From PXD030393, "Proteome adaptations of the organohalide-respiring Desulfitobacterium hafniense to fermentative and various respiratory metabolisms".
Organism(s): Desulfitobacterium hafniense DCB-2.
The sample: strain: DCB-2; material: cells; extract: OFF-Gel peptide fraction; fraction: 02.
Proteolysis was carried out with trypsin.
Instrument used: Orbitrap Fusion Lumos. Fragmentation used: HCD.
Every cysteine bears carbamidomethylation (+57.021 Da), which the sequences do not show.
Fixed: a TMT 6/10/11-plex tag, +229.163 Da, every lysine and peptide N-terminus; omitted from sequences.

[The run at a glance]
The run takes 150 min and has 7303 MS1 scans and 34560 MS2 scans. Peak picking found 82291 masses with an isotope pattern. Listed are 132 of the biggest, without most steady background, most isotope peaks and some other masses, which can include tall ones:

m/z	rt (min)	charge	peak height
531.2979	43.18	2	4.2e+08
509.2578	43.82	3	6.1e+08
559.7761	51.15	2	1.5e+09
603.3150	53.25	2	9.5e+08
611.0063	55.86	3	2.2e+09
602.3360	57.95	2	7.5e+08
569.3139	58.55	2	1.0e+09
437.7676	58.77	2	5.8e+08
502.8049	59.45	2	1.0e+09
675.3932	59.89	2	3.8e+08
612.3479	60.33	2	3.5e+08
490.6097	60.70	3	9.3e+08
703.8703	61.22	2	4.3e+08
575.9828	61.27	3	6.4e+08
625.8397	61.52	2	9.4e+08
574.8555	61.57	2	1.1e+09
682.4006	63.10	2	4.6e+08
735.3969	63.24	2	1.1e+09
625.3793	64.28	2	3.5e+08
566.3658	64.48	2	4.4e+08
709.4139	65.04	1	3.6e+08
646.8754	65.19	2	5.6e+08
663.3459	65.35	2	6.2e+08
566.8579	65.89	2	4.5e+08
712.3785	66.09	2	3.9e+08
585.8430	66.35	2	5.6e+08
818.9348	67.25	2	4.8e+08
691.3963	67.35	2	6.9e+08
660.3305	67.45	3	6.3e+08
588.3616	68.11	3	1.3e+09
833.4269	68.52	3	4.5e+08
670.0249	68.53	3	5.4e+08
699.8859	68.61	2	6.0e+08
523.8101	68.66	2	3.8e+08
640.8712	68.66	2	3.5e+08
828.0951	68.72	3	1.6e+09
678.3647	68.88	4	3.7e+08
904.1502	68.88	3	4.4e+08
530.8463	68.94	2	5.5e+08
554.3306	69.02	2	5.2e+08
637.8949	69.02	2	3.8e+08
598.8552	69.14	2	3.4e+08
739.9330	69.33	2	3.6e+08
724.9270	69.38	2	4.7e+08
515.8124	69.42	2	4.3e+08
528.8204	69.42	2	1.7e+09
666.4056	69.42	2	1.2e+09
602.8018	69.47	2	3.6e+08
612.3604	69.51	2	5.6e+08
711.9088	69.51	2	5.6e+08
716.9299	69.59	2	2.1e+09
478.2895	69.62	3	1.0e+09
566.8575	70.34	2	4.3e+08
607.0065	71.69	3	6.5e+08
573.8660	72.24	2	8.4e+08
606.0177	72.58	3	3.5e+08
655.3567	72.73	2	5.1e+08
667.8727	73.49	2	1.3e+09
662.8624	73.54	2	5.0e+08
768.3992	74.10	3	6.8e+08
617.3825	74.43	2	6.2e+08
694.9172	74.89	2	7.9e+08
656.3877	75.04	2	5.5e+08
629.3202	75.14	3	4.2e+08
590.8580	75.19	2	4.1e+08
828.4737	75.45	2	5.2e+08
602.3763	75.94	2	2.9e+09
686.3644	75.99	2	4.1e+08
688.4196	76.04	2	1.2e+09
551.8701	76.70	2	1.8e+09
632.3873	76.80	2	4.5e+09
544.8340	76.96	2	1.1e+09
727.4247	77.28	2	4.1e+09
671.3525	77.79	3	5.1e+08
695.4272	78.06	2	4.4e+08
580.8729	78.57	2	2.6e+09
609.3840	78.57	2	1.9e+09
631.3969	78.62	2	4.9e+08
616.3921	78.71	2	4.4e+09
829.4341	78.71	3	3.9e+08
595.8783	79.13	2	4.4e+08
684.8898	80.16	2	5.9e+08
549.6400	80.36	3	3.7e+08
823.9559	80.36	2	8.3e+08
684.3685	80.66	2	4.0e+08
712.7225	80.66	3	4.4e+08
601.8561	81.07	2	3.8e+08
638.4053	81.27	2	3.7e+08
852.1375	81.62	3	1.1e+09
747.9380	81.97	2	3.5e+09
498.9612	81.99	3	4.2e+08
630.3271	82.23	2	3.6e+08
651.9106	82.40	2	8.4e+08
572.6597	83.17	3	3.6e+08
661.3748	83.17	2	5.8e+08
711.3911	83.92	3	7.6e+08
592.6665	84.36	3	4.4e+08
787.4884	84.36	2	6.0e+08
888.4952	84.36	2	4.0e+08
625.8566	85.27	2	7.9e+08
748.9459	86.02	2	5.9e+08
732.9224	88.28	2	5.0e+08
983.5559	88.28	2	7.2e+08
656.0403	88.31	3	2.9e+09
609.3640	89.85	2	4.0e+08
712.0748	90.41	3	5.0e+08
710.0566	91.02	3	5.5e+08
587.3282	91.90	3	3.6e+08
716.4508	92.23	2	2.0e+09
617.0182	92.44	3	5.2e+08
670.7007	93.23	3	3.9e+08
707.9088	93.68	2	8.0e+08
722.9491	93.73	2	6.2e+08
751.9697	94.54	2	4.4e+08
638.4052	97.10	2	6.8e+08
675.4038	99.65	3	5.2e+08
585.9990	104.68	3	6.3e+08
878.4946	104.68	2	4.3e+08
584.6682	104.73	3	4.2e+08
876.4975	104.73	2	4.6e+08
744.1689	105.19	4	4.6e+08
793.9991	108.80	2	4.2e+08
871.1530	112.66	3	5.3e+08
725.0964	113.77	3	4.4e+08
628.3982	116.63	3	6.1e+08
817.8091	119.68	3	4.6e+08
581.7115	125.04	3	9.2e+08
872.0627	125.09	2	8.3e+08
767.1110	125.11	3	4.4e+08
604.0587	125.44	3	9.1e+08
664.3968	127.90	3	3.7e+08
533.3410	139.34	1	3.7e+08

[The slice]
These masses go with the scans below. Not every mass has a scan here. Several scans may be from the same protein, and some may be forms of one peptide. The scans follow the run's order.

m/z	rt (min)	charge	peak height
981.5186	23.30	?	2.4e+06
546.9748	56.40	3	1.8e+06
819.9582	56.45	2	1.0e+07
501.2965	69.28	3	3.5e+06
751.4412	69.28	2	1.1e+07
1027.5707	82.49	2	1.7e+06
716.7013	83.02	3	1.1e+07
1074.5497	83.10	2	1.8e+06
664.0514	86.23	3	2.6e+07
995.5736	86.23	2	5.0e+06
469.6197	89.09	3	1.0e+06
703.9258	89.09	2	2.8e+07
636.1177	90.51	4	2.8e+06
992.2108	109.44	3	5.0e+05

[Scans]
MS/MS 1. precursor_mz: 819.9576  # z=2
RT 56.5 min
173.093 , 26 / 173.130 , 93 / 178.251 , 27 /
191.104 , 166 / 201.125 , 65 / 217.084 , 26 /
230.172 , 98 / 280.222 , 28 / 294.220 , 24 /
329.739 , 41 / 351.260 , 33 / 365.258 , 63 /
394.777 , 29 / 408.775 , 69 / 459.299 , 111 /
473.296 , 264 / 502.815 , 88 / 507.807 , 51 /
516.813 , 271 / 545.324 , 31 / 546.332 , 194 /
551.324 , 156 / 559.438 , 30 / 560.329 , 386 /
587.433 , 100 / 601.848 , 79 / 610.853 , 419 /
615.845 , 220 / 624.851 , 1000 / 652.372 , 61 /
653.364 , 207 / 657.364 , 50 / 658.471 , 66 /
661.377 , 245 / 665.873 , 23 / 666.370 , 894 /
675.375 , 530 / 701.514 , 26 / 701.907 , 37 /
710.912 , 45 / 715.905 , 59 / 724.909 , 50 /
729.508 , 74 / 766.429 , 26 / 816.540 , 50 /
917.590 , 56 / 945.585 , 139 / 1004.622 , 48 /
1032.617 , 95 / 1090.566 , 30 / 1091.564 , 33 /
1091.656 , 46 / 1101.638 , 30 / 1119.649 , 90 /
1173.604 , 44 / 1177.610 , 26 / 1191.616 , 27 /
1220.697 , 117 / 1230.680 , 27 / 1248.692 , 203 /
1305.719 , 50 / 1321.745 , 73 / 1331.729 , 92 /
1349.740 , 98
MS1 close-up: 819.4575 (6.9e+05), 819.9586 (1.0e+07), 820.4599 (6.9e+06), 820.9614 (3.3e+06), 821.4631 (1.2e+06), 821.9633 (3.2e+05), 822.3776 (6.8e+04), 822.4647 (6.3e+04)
Best candidate: KAASESSETVTA
Chance of being right: 99%
Protein: Acriflavin resistance protein (Dhaf_4520, B8FWM3)
Peaks accounted for:
173.093 , 26 <y2-H2O> / 173.130 , 93 <int(TV-CO)> / 178.251 , 27 <none> /
191.104 , 166 <y2> / 201.125 , 65 <int(TV)> / 217.084 , 26 <int(SE)> /
230.172 , 98 <tag ion> / 280.222 , 28 <none> / 294.220 , 24 <none> /
329.739 , 41 <none> / 351.260 , 33 <none> / 365.258 , 63 <none> /
394.777 , 29 <none> / 408.775 , 69 <none> / 459.299 , 111 <none> /
473.296 , 264 <none> / 502.815 , 88 <none> / 507.807 , 51 <b6-H2O 2+> /
516.813 , 271 <b6 2+> / 545.324 , 31 <none> / 546.332 , 194 <none> /
551.324 , 156 <b7-H2O 2+> / 559.438 , 30 <a1> / 560.329 , 386 <b7 2+> /
587.433 , 100 <b1> / 601.848 , 79 <none> / 610.853 , 419 <none> /
615.845 , 220 <b8-H2O 2+> / 624.851 , 1000 <b8 2+> / 652.372 , 61 <none> /
653.364 , 207 <none> / 657.364 , 50 <none> / 658.471 , 66 <b2> /
661.377 , 245 <none> / 665.873 , 23 <none> / 666.370 , 894 <b9-H2O 2+> /
675.375 , 530 <b9 2+> / 701.514 , 26 <a3> / 701.907 , 37 <none> /
710.912 , 45 <none> / 715.905 , 59 <b10-H2O 2+> / 724.909 , 50 <b10 2+> /
729.508 , 74 <b3> / 766.429 , 26 <b11-H2O 2+> / 816.540 , 50 <b4> /
917.590 , 56 <a5> / 945.585 , 139 <b5> / 1004.622 , 48 <a6> /
1032.617 , 95 <b6> / 1090.566 , 30 <none> / 1091.564 , 33 <none> /
1091.656 , 46 <a7> / 1101.638 , 30 <b7-H2O> / 1119.649 , 90 <b7> /
1173.604 , 44 <none> / 1177.610 , 26 <none> / 1191.616 , 27 <none> /
1220.697 , 117 <a8> / 1230.680 , 27 <b8-H2O> / 1248.692 , 203 <b8> /
1305.719 , 50 <none> / 1321.745 , 73 <a9> / 1331.729 , 92 <b9-H2O> /
1349.740 , 98 <b9>

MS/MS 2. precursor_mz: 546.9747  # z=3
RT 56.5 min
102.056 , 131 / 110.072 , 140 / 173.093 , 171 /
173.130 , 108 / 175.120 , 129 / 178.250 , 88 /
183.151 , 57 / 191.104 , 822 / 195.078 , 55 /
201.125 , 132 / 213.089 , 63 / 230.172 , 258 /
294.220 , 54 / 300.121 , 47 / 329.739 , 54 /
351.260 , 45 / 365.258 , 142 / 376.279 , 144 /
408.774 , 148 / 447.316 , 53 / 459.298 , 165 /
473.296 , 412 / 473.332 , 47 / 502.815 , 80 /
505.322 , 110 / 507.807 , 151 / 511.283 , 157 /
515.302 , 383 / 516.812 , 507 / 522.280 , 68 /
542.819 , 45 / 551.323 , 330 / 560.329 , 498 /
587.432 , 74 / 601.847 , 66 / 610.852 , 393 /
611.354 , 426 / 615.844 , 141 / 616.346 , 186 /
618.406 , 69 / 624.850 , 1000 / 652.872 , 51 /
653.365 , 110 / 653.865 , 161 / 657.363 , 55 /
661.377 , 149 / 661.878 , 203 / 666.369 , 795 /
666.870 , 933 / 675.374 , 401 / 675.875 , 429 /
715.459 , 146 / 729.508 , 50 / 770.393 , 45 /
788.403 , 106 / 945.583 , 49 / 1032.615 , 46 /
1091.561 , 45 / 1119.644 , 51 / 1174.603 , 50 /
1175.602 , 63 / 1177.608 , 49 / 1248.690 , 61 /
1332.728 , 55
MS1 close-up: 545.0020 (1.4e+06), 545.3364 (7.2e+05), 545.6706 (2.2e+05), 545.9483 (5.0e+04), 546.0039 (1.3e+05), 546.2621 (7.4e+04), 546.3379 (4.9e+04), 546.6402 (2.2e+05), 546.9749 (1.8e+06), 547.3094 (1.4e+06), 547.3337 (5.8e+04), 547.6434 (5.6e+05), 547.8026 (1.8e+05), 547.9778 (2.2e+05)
Same neutral mass as scan 1, in a different charge state and at about the same time. The peaks in common include that scan's b6, b6 2+, b7, b7 2+, b8, b8 2+, b9 2+ and y2.
Best candidate: KAASESSETVTA
Chance of being right: 99%
Protein: Acriflavin resistance protein (Dhaf_4520, B8FWM3)
Peaks accounted for:
102.056 , 131 <E immonium> / 110.072 , 140 <none> / 173.093 , 171 <y2-H2O> /
173.130 , 108 <int(TV-CO)> / 175.120 , 129 <none> / 178.250 , 88 <none> /
183.151 , 57 <none> / 191.104 , 822 <y2> / 195.078 , 55 <none> /
201.125 , 132 <int(TV)> / 213.089 , 63 <none> / 230.172 , 258 <tag ion> /
294.220 , 54 <b1 2+> / 300.121 , 47 <none> / 329.739 , 54 <b2 2+> /
351.260 , 45 <none> / 365.258 , 142 <b3 2+> / 376.279 , 144 <none> /
408.774 , 148 <b4 2+> / 447.316 , 53 <none> / 459.298 , 165 <none> /
473.296 , 412 <b5 2+> / 473.332 , 47 <none> / 502.815 , 80 <none> /
505.322 , 110 <none> / 507.807 , 151 <b6-H2O 2+> / 511.283 , 157 <none> /
515.302 , 383 <none> / 516.812 , 507 <b6 2+> / 522.280 , 68 <none> /
542.819 , 45 <none> / 551.323 , 330 <b7-H2O 2+> / 560.329 , 498 <b7 2+> /
587.432 , 74 <b1> / 601.847 , 66 <none> / 610.852 , 393 <none> /
611.354 , 426 <none> / 615.844 , 141 <b8-H2O 2+> / 616.346 , 186 <b8-H2O 2+ M+1> /
618.406 , 69 <none> / 624.850 , 1000 <b8 2+> / 652.872 , 51 <none> /
653.365 , 110 <none> / 653.865 , 161 <none> / 657.363 , 55 <none> /
661.377 , 149 <none> / 661.878 , 203 <none> / 666.369 , 795 <b9-H2O 2+> /
666.870 , 933 <b9-H2O 2+ M+1> / 675.374 , 401 <b9 2+> / 675.875 , 429 <b9 2+ M+1> /
715.459 , 146 <none> / 729.508 , 50 <b3> / 770.393 , 45 <none> /
788.403 , 106 <none> / 945.583 , 49 <b5> / 1032.615 , 46 <b6> /
1091.561 , 45 <none> / 1119.644 , 51 <b7> / 1174.603 , 50 <none> /
1175.602 , 63 <none> / 1177.608 , 49 <none> / 1248.690 , 61 <b8> /
1332.728 , 55 <none>

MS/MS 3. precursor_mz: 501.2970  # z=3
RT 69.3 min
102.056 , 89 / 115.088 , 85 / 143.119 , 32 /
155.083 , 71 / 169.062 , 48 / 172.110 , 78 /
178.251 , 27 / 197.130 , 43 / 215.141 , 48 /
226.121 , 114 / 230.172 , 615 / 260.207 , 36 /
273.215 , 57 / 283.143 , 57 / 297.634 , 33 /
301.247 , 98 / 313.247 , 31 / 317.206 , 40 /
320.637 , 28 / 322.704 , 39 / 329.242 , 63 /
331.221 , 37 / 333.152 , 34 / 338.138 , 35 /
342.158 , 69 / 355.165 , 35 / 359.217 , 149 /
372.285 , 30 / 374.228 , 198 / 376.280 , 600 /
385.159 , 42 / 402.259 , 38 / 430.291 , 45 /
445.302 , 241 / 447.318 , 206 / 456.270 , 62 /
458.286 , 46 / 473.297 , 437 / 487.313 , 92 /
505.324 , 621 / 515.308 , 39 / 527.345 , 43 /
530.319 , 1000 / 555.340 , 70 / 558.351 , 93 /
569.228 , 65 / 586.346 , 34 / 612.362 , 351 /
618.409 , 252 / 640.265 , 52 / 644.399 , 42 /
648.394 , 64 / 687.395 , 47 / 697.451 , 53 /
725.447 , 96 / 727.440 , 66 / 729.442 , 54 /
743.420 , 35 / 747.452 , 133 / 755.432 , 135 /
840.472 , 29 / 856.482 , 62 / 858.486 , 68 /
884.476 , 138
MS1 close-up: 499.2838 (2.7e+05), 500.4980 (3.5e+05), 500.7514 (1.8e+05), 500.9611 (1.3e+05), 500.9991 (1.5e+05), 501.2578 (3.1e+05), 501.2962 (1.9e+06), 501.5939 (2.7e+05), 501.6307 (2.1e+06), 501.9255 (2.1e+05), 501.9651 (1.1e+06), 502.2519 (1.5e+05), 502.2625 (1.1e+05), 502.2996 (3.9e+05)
Best candidate: SGVGPQEIEK
Chance of being right: 99%
Protein: Acriflavin resistance protein (Dhaf_4520, B8FWM3)
Peaks accounted for:
102.056 , 89 <E immonium> / 115.088 , 85 <none> / 143.119 , 32 <none> /
155.083 , 71 <int(GP)> / 169.062 , 48 <none> / 172.110 , 78 <none> /
178.251 , 27 <none> / 197.130 , 43 <none> / 215.141 , 48 <none> /
226.121 , 114 <int(PQ)> / 230.172 , 615 <tag ion> / 260.207 , 36 <none> /
273.215 , 57 <none> / 283.143 , 57 <int(GPQ)> / 297.634 , 33 <none> /
301.247 , 98 <none> / 313.247 , 31 <none> / 317.206 , 40 <b1> /
320.637 , 28 <none> / 322.704 , 39 <none> / 329.242 , 63 <none> /
331.221 , 37 <none> / 333.152 , 34 <none> / 338.138 , 35 <none> /
342.158 , 69 <none> / 355.165 , 35 <int(PQE)> / 359.217 , 149 <none> /
372.285 , 30 <none> / 374.228 , 198 <b2> / 376.280 , 600 <y1> /
385.159 , 42 <none> / 402.259 , 38 <none> / 430.291 , 45 <none> /
445.302 , 241 <a3> / 447.318 , 206 <none> / 456.270 , 62 <none> /
458.286 , 46 <none> / 473.297 , 437 <b3> / 487.313 , 92 <y2-H2O> /
505.324 , 621 <y2> / 515.308 , 39 <none> / 527.345 , 43 <none> /
530.319 , 1000 <b4> / 555.340 , 70 <none> / 558.351 , 93 <none> /
569.228 , 65 <none> / 586.346 , 34 <none> / 612.362 , 351 <none> /
618.409 , 252 <y3> / 640.265 , 52 <none> / 644.399 , 42 <none> /
648.394 , 64 <none> / 687.395 , 47 <none> / 697.451 , 53 <none> /
725.447 , 96 <none> / 727.440 , 66 <a6> / 729.442 , 54 <y4-H2O> /
743.420 , 35 <none> / 747.452 , 133 <y4> / 755.432 , 135 <b6> /
840.472 , 29 <none> / 856.482 , 62 <a7> / 858.486 , 68 <y5-NH3> /
884.476 , 138 <b7>

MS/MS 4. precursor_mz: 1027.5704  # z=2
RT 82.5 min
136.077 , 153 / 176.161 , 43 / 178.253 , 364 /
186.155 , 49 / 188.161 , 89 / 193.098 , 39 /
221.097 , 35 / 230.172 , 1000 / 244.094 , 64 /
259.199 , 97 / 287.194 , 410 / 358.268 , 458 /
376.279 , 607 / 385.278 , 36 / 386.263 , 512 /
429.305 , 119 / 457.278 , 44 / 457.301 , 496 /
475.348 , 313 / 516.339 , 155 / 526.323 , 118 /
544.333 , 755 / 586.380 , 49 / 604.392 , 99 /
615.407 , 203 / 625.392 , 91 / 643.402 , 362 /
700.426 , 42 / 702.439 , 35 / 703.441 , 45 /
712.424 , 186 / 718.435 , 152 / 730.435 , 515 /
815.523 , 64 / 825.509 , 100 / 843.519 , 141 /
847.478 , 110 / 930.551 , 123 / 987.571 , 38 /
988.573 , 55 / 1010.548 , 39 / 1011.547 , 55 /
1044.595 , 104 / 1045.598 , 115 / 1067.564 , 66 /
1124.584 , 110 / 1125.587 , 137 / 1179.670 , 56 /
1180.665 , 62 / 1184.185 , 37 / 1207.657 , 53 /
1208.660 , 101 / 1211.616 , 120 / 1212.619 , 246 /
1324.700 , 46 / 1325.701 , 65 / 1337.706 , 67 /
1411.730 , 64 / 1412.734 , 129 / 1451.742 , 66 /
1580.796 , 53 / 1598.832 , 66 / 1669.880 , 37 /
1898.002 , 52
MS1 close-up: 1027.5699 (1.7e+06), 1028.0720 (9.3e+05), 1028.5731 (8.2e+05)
Best candidate: GVASVSISGGYENEVK
Chance of being right: 99%
Protein: Acriflavin resistance protein (Dhaf_4520, B8FWM3)
Peaks accounted for:
136.077 , 153 <Y immonium> / 176.161 , 43 <none> / 178.253 , 364 <none> /
186.155 , 49 <none> / 188.161 , 89 <none> / 193.098 , 39 <none> /
221.097 , 35 <none> / 230.172 , 1000 <tag ion> / 244.094 , 64 <int(EN)> /
259.199 , 97 <a1> / 287.194 , 410 <b1> / 358.268 , 458 <a2> /
376.279 , 607 <y1> / 385.278 , 36 <none> / 386.263 , 512 <b2> /
429.305 , 119 <a3> / 457.278 , 44 <none> / 457.301 , 496 <b3> /
475.348 , 313 <y2> / 516.339 , 155 <a4> / 526.323 , 118 <b4-H2O> /
544.333 , 755 <b4> / 586.380 , 49 <y3-H2O> / 604.392 , 99 <y3> /
615.407 , 203 <a5> / 625.392 , 91 <b5-H2O> / 643.402 , 362 <b5> /
700.426 , 42 <y4-H2O> / 702.439 , 35 <a6> / 703.441 , 45 <none> /
712.424 , 186 <b6-H2O> / 718.435 , 152 <y4> / 730.435 , 515 <b6> /
815.523 , 64 <a7> / 825.509 , 100 <b7-H2O> / 843.519 , 141 <b7> /
847.478 , 110 <y5> / 930.551 , 123 <b8> / 987.571 , 38 <b9> /
988.573 , 55 <none> / 1010.548 , 39 <y6> / 1011.547 , 55 <none> /
1044.595 , 104 <b10> / 1045.598 , 115 <b10 M+1> / 1067.564 , 66 <y7> /
1124.584 , 110 <y8> / 1125.587 , 137 <y8 M+1> / 1179.670 , 56 <a11> /
1180.665 , 62 <a11 M+1> / 1184.185 , 37 <none> / 1207.657 , 53 <b11> /
1208.660 , 101 <none> / 1211.616 , 120 <y9> / 1212.619 , 246 <none> /
1324.700 , 46 <y10> / 1325.701 , 65 <y10 M+1> / 1337.706 , 67 <none> /
1411.730 , 64 <y11> / 1412.734 , 129 <none> / 1451.742 , 66 <none> /
1580.796 , 53 <none> / 1598.832 , 66 <none> / 1669.880 , 37 <none> /
1898.002 , 52 <none>

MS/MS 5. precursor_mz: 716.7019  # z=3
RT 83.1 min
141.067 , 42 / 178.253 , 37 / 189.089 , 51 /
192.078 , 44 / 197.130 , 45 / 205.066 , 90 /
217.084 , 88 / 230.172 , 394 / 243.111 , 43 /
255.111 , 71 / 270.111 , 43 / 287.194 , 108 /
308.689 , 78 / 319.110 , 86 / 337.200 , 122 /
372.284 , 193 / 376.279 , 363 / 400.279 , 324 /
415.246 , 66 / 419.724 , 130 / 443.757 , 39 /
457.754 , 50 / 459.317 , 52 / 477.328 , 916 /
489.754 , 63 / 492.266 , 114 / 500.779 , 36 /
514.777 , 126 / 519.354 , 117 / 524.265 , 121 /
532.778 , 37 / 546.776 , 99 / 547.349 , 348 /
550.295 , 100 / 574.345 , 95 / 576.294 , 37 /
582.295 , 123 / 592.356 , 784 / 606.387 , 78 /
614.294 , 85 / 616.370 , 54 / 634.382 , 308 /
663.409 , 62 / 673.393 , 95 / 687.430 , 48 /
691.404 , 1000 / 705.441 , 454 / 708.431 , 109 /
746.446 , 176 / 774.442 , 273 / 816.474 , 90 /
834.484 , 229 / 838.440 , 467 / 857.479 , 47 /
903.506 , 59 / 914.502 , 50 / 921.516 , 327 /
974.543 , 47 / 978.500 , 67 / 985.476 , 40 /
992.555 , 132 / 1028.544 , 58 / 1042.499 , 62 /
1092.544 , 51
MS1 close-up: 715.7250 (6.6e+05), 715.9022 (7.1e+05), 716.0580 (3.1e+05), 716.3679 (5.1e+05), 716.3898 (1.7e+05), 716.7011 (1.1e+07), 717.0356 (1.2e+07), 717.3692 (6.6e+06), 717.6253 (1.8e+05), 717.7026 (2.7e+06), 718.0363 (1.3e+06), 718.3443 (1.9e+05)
Best candidate: GIFSGM(ox)M(ox)GNASEIDTK
Chance of being right: 99%
Protein: Bacterial Pleckstrin homology domain-containing protein (Dhaf_2968, B8FYR8)
Peaks accounted for:
141.067 , 42 <none> / 178.253 , 37 <none> / 189.089 , 51 <int(SE-CO)> /
192.078 , 44 <none> / 197.130 , 45 <none> / 205.066 , 90 <int(GM(ox))> /
217.084 , 88 <int(SE)> / 230.172 , 394 <tag ion> / 243.111 , 43 <int(GNA)> /
255.111 , 71 <none> / 270.111 , 43 <none> / 287.194 , 108 <b1> /
308.689 , 78 <none> / 319.110 , 86 <int(M(ox)GN)> / 337.200 , 122 <none> /
372.284 , 193 <a2> / 376.279 , 363 <y1> / 400.279 , 324 <b2> /
415.246 , 66 <none> / 419.724 , 130 <none> / 443.757 , 39 <none> /
457.754 , 50 <none> / 459.317 , 52 <y2-H2O> / 477.328 , 916 <y2> /
489.754 , 63 <none> / 492.266 , 114 <none> / 500.779 , 36 <none> /
514.777 , 126 <none> / 519.354 , 117 <a3> / 524.265 , 121 <none> /
532.778 , 37 <none> / 546.776 , 99 <none> / 547.349 , 348 <b3> /
550.295 , 100 <none> / 574.345 , 95 <y3-H2O> / 576.294 , 37 <none> /
582.295 , 123 <none> / 592.356 , 784 <y3> / 606.387 , 78 <a4> /
614.294 , 85 <none> / 616.370 , 54 <b4-H2O> / 634.382 , 308 <b4> /
663.409 , 62 <a5> / 673.393 , 95 <b5-H2O> / 687.430 , 48 <y4-H2O> /
691.404 , 1000 <b5> / 705.441 , 454 <y4> / 708.431 , 109 <none> /
746.446 , 176 <none> / 774.442 , 273 <b6-CH4SO> / 816.474 , 90 <y5-H2O> /
834.484 , 229 <y5> / 838.440 , 467 <b6> / 857.479 , 47 <none> /
903.506 , 59 <y6-H2O> / 914.502 , 50 <none> / 921.516 , 327 <y6> /
974.543 , 47 <y7-H2O> / 978.500 , 67 <b8-CH4SO> / 985.476 , 40 <b7> /
992.555 , 132 <y7> / 1028.544 , 58 <none> / 1042.499 , 62 <b8> /
1092.544 , 51 <b9-CH4SO>

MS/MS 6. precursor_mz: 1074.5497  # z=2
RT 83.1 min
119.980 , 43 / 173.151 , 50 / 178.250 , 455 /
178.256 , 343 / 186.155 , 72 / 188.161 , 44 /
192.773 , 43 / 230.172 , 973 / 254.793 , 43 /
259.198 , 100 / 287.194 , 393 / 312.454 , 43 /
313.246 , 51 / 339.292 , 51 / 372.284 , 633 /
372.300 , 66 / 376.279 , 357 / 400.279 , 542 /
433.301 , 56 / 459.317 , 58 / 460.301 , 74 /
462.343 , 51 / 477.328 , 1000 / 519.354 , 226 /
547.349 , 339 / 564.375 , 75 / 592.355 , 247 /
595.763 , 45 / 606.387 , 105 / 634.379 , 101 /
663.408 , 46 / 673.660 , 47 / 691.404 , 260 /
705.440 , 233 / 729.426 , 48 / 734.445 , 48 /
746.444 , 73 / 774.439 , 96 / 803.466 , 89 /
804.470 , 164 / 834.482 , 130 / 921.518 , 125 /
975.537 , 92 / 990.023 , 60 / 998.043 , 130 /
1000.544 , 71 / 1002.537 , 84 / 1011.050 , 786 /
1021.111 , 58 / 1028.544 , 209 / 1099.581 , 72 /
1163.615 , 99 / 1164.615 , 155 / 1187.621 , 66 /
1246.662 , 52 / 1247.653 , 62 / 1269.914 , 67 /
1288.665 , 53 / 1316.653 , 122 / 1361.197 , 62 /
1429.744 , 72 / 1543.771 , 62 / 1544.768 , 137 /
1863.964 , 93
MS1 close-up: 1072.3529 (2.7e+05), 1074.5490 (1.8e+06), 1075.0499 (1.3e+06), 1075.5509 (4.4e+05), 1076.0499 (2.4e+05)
Same neutral mass as scan 5, in a different charge state and at about the same time. The peaks in common include that scan's b4, b5, y1, y2, y3, y4, y5 and y6.
Best candidate: GIFSGM(ox)M(ox)GNASEIDTK
Chance of being right: 99%
Protein: Bacterial Pleckstrin homology domain-containing protein (Dhaf_2968, B8FYR8)
Peaks accounted for:
119.980 , 43 <none> / 173.151 , 50 <none> / 178.250 , 455 <none> /
178.256 , 343 <none> / 186.155 , 72 <none> / 188.161 , 44 <none> /
192.773 , 43 <none> / 230.172 , 973 <tag ion> / 254.793 , 43 <none> /
259.198 , 100 <a1> / 287.194 , 393 <b1> / 312.454 , 43 <none> /
313.246 , 51 <none> / 339.292 , 51 <none> / 372.284 , 633 <a2> /
372.300 , 66 <none> / 376.279 , 357 <y1> / 400.279 , 542 <b2> /
433.301 , 56 <none> / 459.317 , 58 <y2-H2O> / 460.301 , 74 <y2-NH3> /
462.343 , 51 <none> / 477.328 , 1000 <y2> / 519.354 , 226 <a3> /
547.349 , 339 <b3> / 564.375 , 75 <none> / 592.355 , 247 <y3> /
595.763 , 45 <none> / 606.387 , 105 <a4> / 634.379 , 101 <b4> /
663.408 , 46 <a5> / 673.660 , 47 <none> / 691.404 , 260 <b5> /
705.440 , 233 <y4> / 729.426 , 48 <none> / 734.445 , 48 <none> /
746.444 , 73 <none> / 774.439 , 96 <b6-CH4SO> / 803.466 , 89 <none> /
804.470 , 164 <none> / 834.482 , 130 <y5> / 921.518 , 125 <y6> /
975.537 , 92 <none> / 990.023 , 60 <none> / 998.043 , 130 <none> /
1000.544 , 71 <none> / 1002.537 , 84 <none> / 1011.050 , 786 <none> /
1021.111 , 58 <none> / 1028.544 , 209 <none> / 1099.581 , 72 <none> /
1163.615 , 99 <y9> / 1164.615 , 155 <none> / 1187.621 , 66 <none> /
1246.662 , 52 <y10-CH4SO> / 1247.653 , 62 <none> / 1269.914 , 67 <none> /
1288.665 , 53 <none> / 1316.653 , 122 <none> / 1361.197 , 62 <none> /
1429.744 , 72 <none> / 1543.771 , 62 <none> / 1544.768 , 137 <none> /
1863.964 , 93 <none>

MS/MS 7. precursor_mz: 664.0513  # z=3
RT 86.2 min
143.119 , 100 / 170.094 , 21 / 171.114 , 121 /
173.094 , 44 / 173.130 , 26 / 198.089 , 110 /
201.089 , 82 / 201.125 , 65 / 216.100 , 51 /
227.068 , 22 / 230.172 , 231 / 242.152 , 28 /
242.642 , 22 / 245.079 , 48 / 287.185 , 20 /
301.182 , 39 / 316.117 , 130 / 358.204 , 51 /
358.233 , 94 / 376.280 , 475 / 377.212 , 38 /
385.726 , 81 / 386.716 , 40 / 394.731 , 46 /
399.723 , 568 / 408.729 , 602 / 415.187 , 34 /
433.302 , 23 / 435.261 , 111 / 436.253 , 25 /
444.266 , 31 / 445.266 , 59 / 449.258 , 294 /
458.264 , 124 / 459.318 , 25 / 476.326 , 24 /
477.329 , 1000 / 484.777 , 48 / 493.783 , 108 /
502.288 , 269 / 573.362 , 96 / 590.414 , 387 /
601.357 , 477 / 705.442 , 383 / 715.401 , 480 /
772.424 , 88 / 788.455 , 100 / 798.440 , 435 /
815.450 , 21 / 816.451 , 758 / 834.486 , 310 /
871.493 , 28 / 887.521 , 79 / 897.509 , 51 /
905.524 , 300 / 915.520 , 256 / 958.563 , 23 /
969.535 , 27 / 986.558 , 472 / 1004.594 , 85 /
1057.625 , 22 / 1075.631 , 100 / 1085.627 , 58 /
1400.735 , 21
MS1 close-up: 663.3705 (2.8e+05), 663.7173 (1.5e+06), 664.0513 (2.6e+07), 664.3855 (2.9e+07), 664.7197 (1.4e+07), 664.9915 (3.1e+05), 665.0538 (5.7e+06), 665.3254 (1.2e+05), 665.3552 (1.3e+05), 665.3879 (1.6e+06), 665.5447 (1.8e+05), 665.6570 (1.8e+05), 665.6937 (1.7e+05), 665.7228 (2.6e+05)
Best candidate: QSGVNTVAVAEDITK
Chance of being right: 99%
Protein: Acriflavin resistance protein (Dhaf_4520, B8FWM3)
Peaks accounted for:
143.119 , 100 <int(VA-CO)> / 170.094 , 21 <none> / 171.114 , 121 <int(VA)> /
173.094 , 44 <int(AE-CO)> / 173.130 , 26 <int(TV-CO)> / 198.089 , 110 <int(NT-H2O)> /
201.089 , 82 <int(AE)> / 201.125 , 65 <int(TV)> / 216.100 , 51 <int(NT)> /
227.068 , 22 <int(ED-H2O)> / 230.172 , 231 <tag ion> / 242.152 , 28 <int(AVA)> /
242.642 , 22 <none> / 245.079 , 48 <int(ED)> / 287.185 , 20 <none> /
301.182 , 39 <none> / 316.117 , 130 <int(AED)> / 358.204 , 51 <none> /
358.233 , 94 <b1> / 376.280 , 475 <y1> / 377.212 , 38 <none> /
385.726 , 81 <none> / 386.716 , 40 <none> / 394.731 , 46 <none> /
399.723 , 568 <none> / 408.729 , 602 <none> / 415.187 , 34 <int(VAED)> /
433.302 , 23 <none> / 435.261 , 111 <none> / 436.253 , 25 <none> /
444.266 , 31 <none> / 445.266 , 59 <b2> / 449.258 , 294 <none> /
458.264 , 124 <none> / 459.318 , 25 <y2-H2O> / 476.326 , 24 <none> /
477.329 , 1000 <y2> / 484.777 , 48 <none> / 493.783 , 108 <none> /
502.288 , 269 <b3> / 573.362 , 96 <a4> / 590.414 , 387 <y3> /
601.357 , 477 <b4> / 705.442 , 383 <y4> / 715.401 , 480 <b5> /
772.424 , 88 <none> / 788.455 , 100 <a6> / 798.440 , 435 <b6-H2O> /
815.450 , 21 <none> / 816.451 , 758 <b6> / 834.486 , 310 <y5> /
871.493 , 28 <none> / 887.521 , 79 <y6-H2O> / 897.509 , 51 <b7-H2O> /
905.524 , 300 <y6> / 915.520 , 256 <b7> / 958.563 , 23 <a8> /
969.535 , 27 <b8-NH3> / 986.558 , 472 <b8> / 1004.594 , 85 <y7> /
1057.625 , 22 <y8-H2O> / 1075.631 , 100 <y8> / 1085.627 , 58 <b9> /
1400.735 , 21 <b12>

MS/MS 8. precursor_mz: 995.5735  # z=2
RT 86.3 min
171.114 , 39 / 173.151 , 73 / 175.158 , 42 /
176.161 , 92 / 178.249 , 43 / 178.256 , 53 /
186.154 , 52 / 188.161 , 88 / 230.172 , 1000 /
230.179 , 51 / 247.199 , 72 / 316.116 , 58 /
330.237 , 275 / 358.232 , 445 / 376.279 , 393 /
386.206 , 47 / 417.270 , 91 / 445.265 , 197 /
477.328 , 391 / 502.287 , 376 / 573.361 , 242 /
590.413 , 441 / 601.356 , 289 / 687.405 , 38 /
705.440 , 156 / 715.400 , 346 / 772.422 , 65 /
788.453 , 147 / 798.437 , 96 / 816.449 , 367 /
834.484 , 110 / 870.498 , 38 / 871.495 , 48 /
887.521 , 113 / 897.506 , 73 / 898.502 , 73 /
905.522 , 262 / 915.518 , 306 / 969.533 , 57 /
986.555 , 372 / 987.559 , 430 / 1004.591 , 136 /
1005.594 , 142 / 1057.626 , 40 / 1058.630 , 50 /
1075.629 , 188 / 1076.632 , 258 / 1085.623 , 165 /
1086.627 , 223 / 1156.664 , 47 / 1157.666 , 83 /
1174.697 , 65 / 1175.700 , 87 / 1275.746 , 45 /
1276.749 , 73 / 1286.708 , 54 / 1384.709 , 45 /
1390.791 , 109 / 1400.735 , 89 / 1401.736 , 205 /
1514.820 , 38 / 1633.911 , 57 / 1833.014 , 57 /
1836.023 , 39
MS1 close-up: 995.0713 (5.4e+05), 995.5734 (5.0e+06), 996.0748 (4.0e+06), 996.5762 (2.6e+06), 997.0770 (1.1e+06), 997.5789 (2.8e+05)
Same neutral mass as scan 7, at another charge and at about the same time. The peaks in common include scan 7's y1, y2, y3, y4, y5, y6, y7 and y8.
Best candidate: QSGVNTVAVAEDITK
Chance of being right: 99%
Protein: Acriflavin resistance protein (Dhaf_4520, B8FWM3)
Peaks accounted for:
171.114 , 39 <int(VA)> / 173.151 , 73 <none> / 175.158 , 42 <none> /
176.161 , 92 <none> / 178.249 , 43 <none> / 178.256 , 53 <none> /
186.154 , 52 <none> / 188.161 , 88 <none> / 230.172 , 1000 <tag ion> /
230.179 , 51 <none> / 247.199 , 72 <none> / 316.116 , 58 <int(AED)> /
330.237 , 275 <a1> / 358.232 , 445 <b1> / 376.279 , 393 <y1> /
386.206 , 47 <int(NTVA)> / 417.270 , 91 <a2> / 445.265 , 197 <b2> /
477.328 , 391 <y2> / 502.287 , 376 <b3> / 573.361 , 242 <a4> /
590.413 , 441 <y3> / 601.356 , 289 <b4> / 687.405 , 38 <a5> /
705.440 , 156 <y4> / 715.400 , 346 <b5> / 772.422 , 65 <none> /
788.453 , 147 <a6> / 798.437 , 96 <b6-H2O> / 816.449 , 367 <b6> /
834.484 , 110 <y5> / 870.498 , 38 <none> / 871.495 , 48 <none> /
887.521 , 113 <a7> / 897.506 , 73 <b7-H2O> / 898.502 , 73 <b7-H2O M+1> /
905.522 , 262 <y6> / 915.518 , 306 <b7> / 969.533 , 57 <b8-NH3> /
986.555 , 372 <b8> / 987.559 , 430 <y7-NH3> / 1004.591 , 136 <y7> /
1005.594 , 142 <y7 M+1> / 1057.626 , 40 <y8-H2O> / 1058.630 , 50 <y8-H2O M+1> /
1075.629 , 188 <y8> / 1076.632 , 258 <none> / 1085.623 , 165 <b9> /
1086.627 , 223 <b9 M+1> / 1156.664 , 47 <b10> / 1157.666 , 83 <y9-NH3> /
1174.697 , 65 <y9> / 1175.700 , 87 <y9 M+1> / 1275.746 , 45 <y10> /
1276.749 , 73 <none> / 1286.708 , 54 <none> / 1384.709 , 45 <none> /
1390.791 , 109 <none> / 1400.735 , 89 <b12> / 1401.736 , 205 <none> /
1514.820 , 38 <none> / 1633.911 , 57 <none> / 1833.014 , 57 <none> /
1836.023 , 39 <none>

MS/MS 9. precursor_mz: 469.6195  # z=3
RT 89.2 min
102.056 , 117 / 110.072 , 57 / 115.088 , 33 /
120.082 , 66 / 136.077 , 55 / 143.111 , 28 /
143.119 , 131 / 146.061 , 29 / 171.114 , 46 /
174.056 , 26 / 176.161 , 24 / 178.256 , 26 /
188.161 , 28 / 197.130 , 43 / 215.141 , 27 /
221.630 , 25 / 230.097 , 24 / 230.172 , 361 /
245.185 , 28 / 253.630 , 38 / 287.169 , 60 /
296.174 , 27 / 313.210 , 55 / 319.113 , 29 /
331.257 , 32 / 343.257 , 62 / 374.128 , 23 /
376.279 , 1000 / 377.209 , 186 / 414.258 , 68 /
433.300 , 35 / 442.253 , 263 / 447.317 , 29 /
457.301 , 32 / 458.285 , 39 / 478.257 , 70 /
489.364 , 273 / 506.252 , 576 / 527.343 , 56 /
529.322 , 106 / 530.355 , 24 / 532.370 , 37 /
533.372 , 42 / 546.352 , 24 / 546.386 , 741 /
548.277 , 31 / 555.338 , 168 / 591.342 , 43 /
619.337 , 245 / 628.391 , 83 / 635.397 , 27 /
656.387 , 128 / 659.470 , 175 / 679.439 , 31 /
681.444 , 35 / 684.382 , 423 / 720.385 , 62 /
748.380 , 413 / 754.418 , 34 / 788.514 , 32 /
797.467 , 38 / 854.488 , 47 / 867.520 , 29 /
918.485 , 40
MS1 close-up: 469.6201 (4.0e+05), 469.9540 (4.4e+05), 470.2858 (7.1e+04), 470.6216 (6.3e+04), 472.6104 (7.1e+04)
Best candidate: M(ox)ELELGLK
Chance of being right: 99%
Protein: Acyl-CoA dehydrogenase domain protein (Dhaf_4530, B8FWN3)
Peaks accounted for:
102.056 , 117 <E immonium> / 110.072 , 57 <none> / 115.088 , 33 <none> /
120.082 , 66 <none> / 136.077 , 55 <none> / 143.111 , 28 <none> /
143.119 , 131 <int(LG-CO)> / 146.061 , 29 <none> / 171.114 , 46 <int(LG)> /
174.056 , 26 <none> / 176.161 , 24 <none> / 178.256 , 26 <none> /
188.161 , 28 <none> / 197.130 , 43 <none> / 215.141 , 27 <none> /
221.630 , 25 <none> / 230.097 , 24 <none> / 230.172 , 361 <tag ion> /
245.185 , 28 <y2 2+> / 253.630 , 38 <none> / 287.169 , 60 <none> /
296.174 , 27 <none> / 313.210 , 55 <none> / 319.113 , 29 <none> /
331.257 , 32 <none> / 343.257 , 62 <none> / 374.128 , 23 <none> /
376.279 , 1000 <y1> / 377.209 , 186 <b1> / 414.258 , 68 <none> /
433.300 , 35 <none> / 442.253 , 263 <b2-CH4SO> / 447.317 , 29 <none> /
457.301 , 32 <none> / 458.285 , 39 <none> / 478.257 , 70 <a2> /
489.364 , 273 <y2> / 506.252 , 576 <b2> / 527.343 , 56 <none> /
529.322 , 106 <none> / 530.355 , 24 <none> / 532.370 , 37 <none> /
533.372 , 42 <none> / 546.352 , 24 <none> / 546.386 , 741 <y3> /
548.277 , 31 <none> / 555.338 , 168 <b3-CH4SO> / 591.342 , 43 <a3> /
619.337 , 245 <b3> / 628.391 , 83 <none> / 635.397 , 27 <none> /
656.387 , 128 <none> / 659.470 , 175 <y4> / 679.439 , 31 <none> /
681.444 , 35 <none> / 684.382 , 423 <b4-CH4SO> / 720.385 , 62 <a4> /
748.380 , 413 <b4> / 754.418 , 34 <none> / 788.514 , 32 <y5> /
797.467 , 38 <b5-CH4SO> / 854.488 , 47 <b6-CH4SO> / 867.520 , 29 <none> /
918.485 , 40 <b6>

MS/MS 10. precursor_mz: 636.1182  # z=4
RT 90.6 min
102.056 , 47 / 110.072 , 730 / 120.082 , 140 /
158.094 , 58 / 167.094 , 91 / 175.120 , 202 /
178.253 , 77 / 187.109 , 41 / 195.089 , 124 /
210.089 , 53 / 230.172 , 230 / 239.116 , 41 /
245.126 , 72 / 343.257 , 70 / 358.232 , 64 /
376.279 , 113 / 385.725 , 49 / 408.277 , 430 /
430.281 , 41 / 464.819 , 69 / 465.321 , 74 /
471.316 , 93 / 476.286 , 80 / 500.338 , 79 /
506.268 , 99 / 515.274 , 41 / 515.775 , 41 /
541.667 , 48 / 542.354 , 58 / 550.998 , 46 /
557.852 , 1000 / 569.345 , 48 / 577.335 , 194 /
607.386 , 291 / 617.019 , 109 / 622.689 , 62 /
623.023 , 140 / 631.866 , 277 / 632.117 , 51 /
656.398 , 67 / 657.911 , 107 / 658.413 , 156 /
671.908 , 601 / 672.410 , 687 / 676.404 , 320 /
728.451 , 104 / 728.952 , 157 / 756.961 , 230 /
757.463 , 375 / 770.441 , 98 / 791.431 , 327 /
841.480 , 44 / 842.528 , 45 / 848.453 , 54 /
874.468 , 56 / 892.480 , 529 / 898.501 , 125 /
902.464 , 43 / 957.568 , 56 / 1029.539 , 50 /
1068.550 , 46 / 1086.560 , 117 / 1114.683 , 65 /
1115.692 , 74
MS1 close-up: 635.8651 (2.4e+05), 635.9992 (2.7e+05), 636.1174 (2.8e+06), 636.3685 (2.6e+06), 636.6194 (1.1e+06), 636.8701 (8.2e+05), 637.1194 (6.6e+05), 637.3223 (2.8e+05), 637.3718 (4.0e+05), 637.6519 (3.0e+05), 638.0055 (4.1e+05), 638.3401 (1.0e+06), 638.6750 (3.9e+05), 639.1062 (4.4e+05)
Best candidate: LKDIADVELGHTDVTTISR
Chance of being right: 99%
Protein: Acriflavin resistance protein (Dhaf_4520, B8FWM3)
Peaks accounted for:
102.056 , 47 <E immonium> / 110.072 , 730 <H immonium> / 120.082 , 140 <none> /
158.094 , 58 <y1-NH3> / 167.094 , 91 <int(GH-CO)> / 175.120 , 202 <y1> /
178.253 , 77 <none> / 187.109 , 41 <none> / 195.089 , 124 <int(GH)> /
210.089 , 53 <none> / 230.172 , 230 <tag ion> / 239.116 , 41 <int(HT)> /
245.126 , 72 <y2-NH3> / 343.257 , 70 <b1> / 358.232 , 64 <none> /
376.279 , 113 <none> / 385.725 , 49 <none> / 408.277 , 430 <b3 2+> /
430.281 , 41 <none> / 464.819 , 69 <b4 2+> / 465.321 , 74 <b4 2+ M+1> /
471.316 , 93 <none> / 476.286 , 80 <y4> / 500.338 , 79 <b5 2+> /
506.268 , 99 <y9-H2O 2+> / 515.274 , 41 <y9 2+> / 515.775 , 41 <y9 2+ M+1> /
541.667 , 48 <none> / 542.354 , 58 <none> / 550.998 , 46 <none> /
557.852 , 1000 <b6 2+> / 569.345 , 48 <none> / 577.335 , 194 <y5> /
607.386 , 291 <b7 2+> / 617.019 , 109 <none> / 622.689 , 62 <b13 3+> /
623.023 , 140 <none> / 631.866 , 277 <precursor-NH3 4+> / 632.117 , 51 <precursor-NH3 4+ M+1> /
656.398 , 67 <none> / 657.911 , 107 <none> / 658.413 , 156 <none> /
671.908 , 601 <b8 2+> / 672.410 , 687 <b8 2+ M+1> / 676.404 , 320 <y6> /
728.451 , 104 <b9 2+> / 728.952 , 157 <b9 2+ M+1> / 756.961 , 230 <b10 2+> /
757.463 , 375 <b10 2+ M+1> / 770.441 , 98 <none> / 791.431 , 327 <y7> /
841.480 , 44 <none> / 842.528 , 45 <none> / 848.453 , 54 <none> /
874.468 , 56 <y8-H2O> / 892.480 , 529 <y8> / 898.501 , 125 <none> /
902.464 , 43 <none> / 957.568 , 56 <none> / 1029.539 , 50 <y9> /
1068.550 , 46 <y10-H2O> / 1086.560 , 117 <y10> / 1114.683 , 65 <none> /
1115.692 , 74 <none>

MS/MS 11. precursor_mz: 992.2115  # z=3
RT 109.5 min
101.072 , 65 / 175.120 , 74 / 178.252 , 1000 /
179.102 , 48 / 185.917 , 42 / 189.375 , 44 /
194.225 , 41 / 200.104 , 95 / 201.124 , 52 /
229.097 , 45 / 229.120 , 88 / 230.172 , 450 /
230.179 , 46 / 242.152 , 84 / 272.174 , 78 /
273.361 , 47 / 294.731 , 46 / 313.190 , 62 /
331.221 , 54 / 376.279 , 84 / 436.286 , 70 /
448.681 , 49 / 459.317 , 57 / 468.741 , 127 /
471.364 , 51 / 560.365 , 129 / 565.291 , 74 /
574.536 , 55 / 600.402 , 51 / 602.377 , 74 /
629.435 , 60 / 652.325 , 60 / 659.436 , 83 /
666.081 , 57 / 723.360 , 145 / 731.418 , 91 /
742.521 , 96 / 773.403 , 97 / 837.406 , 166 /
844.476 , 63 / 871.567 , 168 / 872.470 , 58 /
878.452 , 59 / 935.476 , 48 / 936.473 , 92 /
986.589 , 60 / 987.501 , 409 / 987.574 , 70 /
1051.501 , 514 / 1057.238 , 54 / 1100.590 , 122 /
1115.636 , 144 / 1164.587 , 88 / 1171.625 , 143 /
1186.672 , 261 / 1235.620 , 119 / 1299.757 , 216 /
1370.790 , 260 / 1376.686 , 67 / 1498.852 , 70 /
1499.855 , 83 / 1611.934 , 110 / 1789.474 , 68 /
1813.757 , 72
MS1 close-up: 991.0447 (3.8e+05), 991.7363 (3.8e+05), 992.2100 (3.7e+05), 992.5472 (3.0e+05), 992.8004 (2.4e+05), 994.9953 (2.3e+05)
Best candidate: TM(ox)SSANVDLAQLQALAEDEIKPR
Chance of being right: 99%
Protein: Acriflavin resistance protein (Dhaf_4520, B8FWM3)
Peaks accounted for:
101.072 , 65 <Q immonium> / 175.120 , 74 <y1> / 178.252 , 1000 <none> /
179.102 , 48 <none> / 185.917 , 42 <none> / 189.375 , 44 <none> /
194.225 , 41 <none> / 200.104 , 95 <none> / 201.124 , 52 <none> /
229.097 , 45 <none> / 229.120 , 88 <none> / 230.172 , 450 <tag ion> /
230.179 , 46 <none> / 242.152 , 84 <none> / 272.174 , 78 <y2> /
273.361 , 47 <none> / 294.731 , 46 <none> / 313.190 , 62 <int(LAQ)> /
331.221 , 54 <b1> / 376.279 , 84 <none> / 436.286 , 70 <y5 2+> /
448.681 , 49 <none> / 459.317 , 57 <none> / 468.741 , 127 <none> /
471.364 , 51 <none> / 560.365 , 129 <none> / 565.291 , 74 <b3> /
574.536 , 55 <none> / 600.402 , 51 <none> / 602.377 , 74 <none> /
629.435 , 60 <y3> / 652.325 , 60 <b4> / 659.436 , 83 <none> /
666.081 , 57 <none> / 723.360 , 145 <b5> / 731.418 , 91 <none> /
742.521 , 96 <y4> / 773.403 , 97 <b6-CH4SO> / 837.406 , 166 <b6> /
844.476 , 63 <none> / 871.567 , 168 <y5> / 872.470 , 58 <b7-CH4SO> /
878.452 , 59 <none> / 935.476 , 48 <none> / 936.473 , 92 <b7> /
986.589 , 60 <y6> / 987.501 , 409 <b8-CH4SO> / 987.574 , 70 <none> /
1051.501 , 514 <b8> / 1057.238 , 54 <none> / 1100.590 , 122 <b9-CH4SO> /
1115.636 , 144 <y7> / 1164.587 , 88 <b9> / 1171.625 , 143 <b10-CH4SO> /
1186.672 , 261 <y8> / 1235.620 , 119 <b10> / 1299.757 , 216 <y9> /
1370.790 , 260 <y10> / 1376.686 , 67 <none> / 1498.852 , 70 <y11> /
1499.855 , 83 <y11 M+1> / 1611.934 , 110 <y12> / 1789.474 , 68 <none> /
1813.757 , 72 <none>

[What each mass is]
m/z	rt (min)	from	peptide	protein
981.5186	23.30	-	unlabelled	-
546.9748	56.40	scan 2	KAASESSETVTA	Acriflavin resistance protein (B8FWM3)
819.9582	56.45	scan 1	KAASESSETVTA	Acriflavin resistance protein (B8FWM3)
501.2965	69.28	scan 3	SGVGPQEIEK	Acriflavin resistance protein (B8FWM3)
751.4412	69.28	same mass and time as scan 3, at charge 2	SGVGPQEIEK	Acriflavin resistance protein (B8FWM3)
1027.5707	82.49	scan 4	GVASVSISGGYENEVK	Acriflavin resistance protein (B8FWM3)
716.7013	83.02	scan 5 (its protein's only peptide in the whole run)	GIFSGM(ox)M(ox)GNASEIDTK	Bacterial Pleckstrin homology domain-containing protein (B8FYR8) (rests on one peptide)
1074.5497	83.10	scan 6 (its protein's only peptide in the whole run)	GIFSGM(ox)M(ox)GNASEIDTK	Bacterial Pleckstrin homology domain-containing protein (B8FYR8) (rests on one peptide)
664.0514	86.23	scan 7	QSGVNTVAVAEDITK	Acriflavin resistance protein (B8FWM3)
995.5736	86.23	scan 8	QSGVNTVAVAEDITK	Acriflavin resistance protein (B8FWM3)
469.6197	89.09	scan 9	M(ox)ELELGLK	Acyl-CoA dehydrogenase domain protein (B8FWN3)
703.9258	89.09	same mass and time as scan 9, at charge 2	M(ox)ELELGLK	Acyl-CoA dehydrogenase domain protein (B8FWN3)
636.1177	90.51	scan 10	LKDIADVELGHTDVTTISR	Acriflavin resistance protein (B8FWM3)
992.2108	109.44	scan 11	TM(ox)SSANVDLAQLQALAEDEIKPR	Acriflavin resistance protein (B8FWM3)

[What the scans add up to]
- Scans 1, 2, 3, 4, 7, 8, 10 and 11: 6 peptides of Acriflavin resistance protein (Dhaf_4520, B8FWM3). These scans cover residues 52-61, 142-164, 170-185, 255-273, 287-301 and 1032-1043 of its 1043 residues.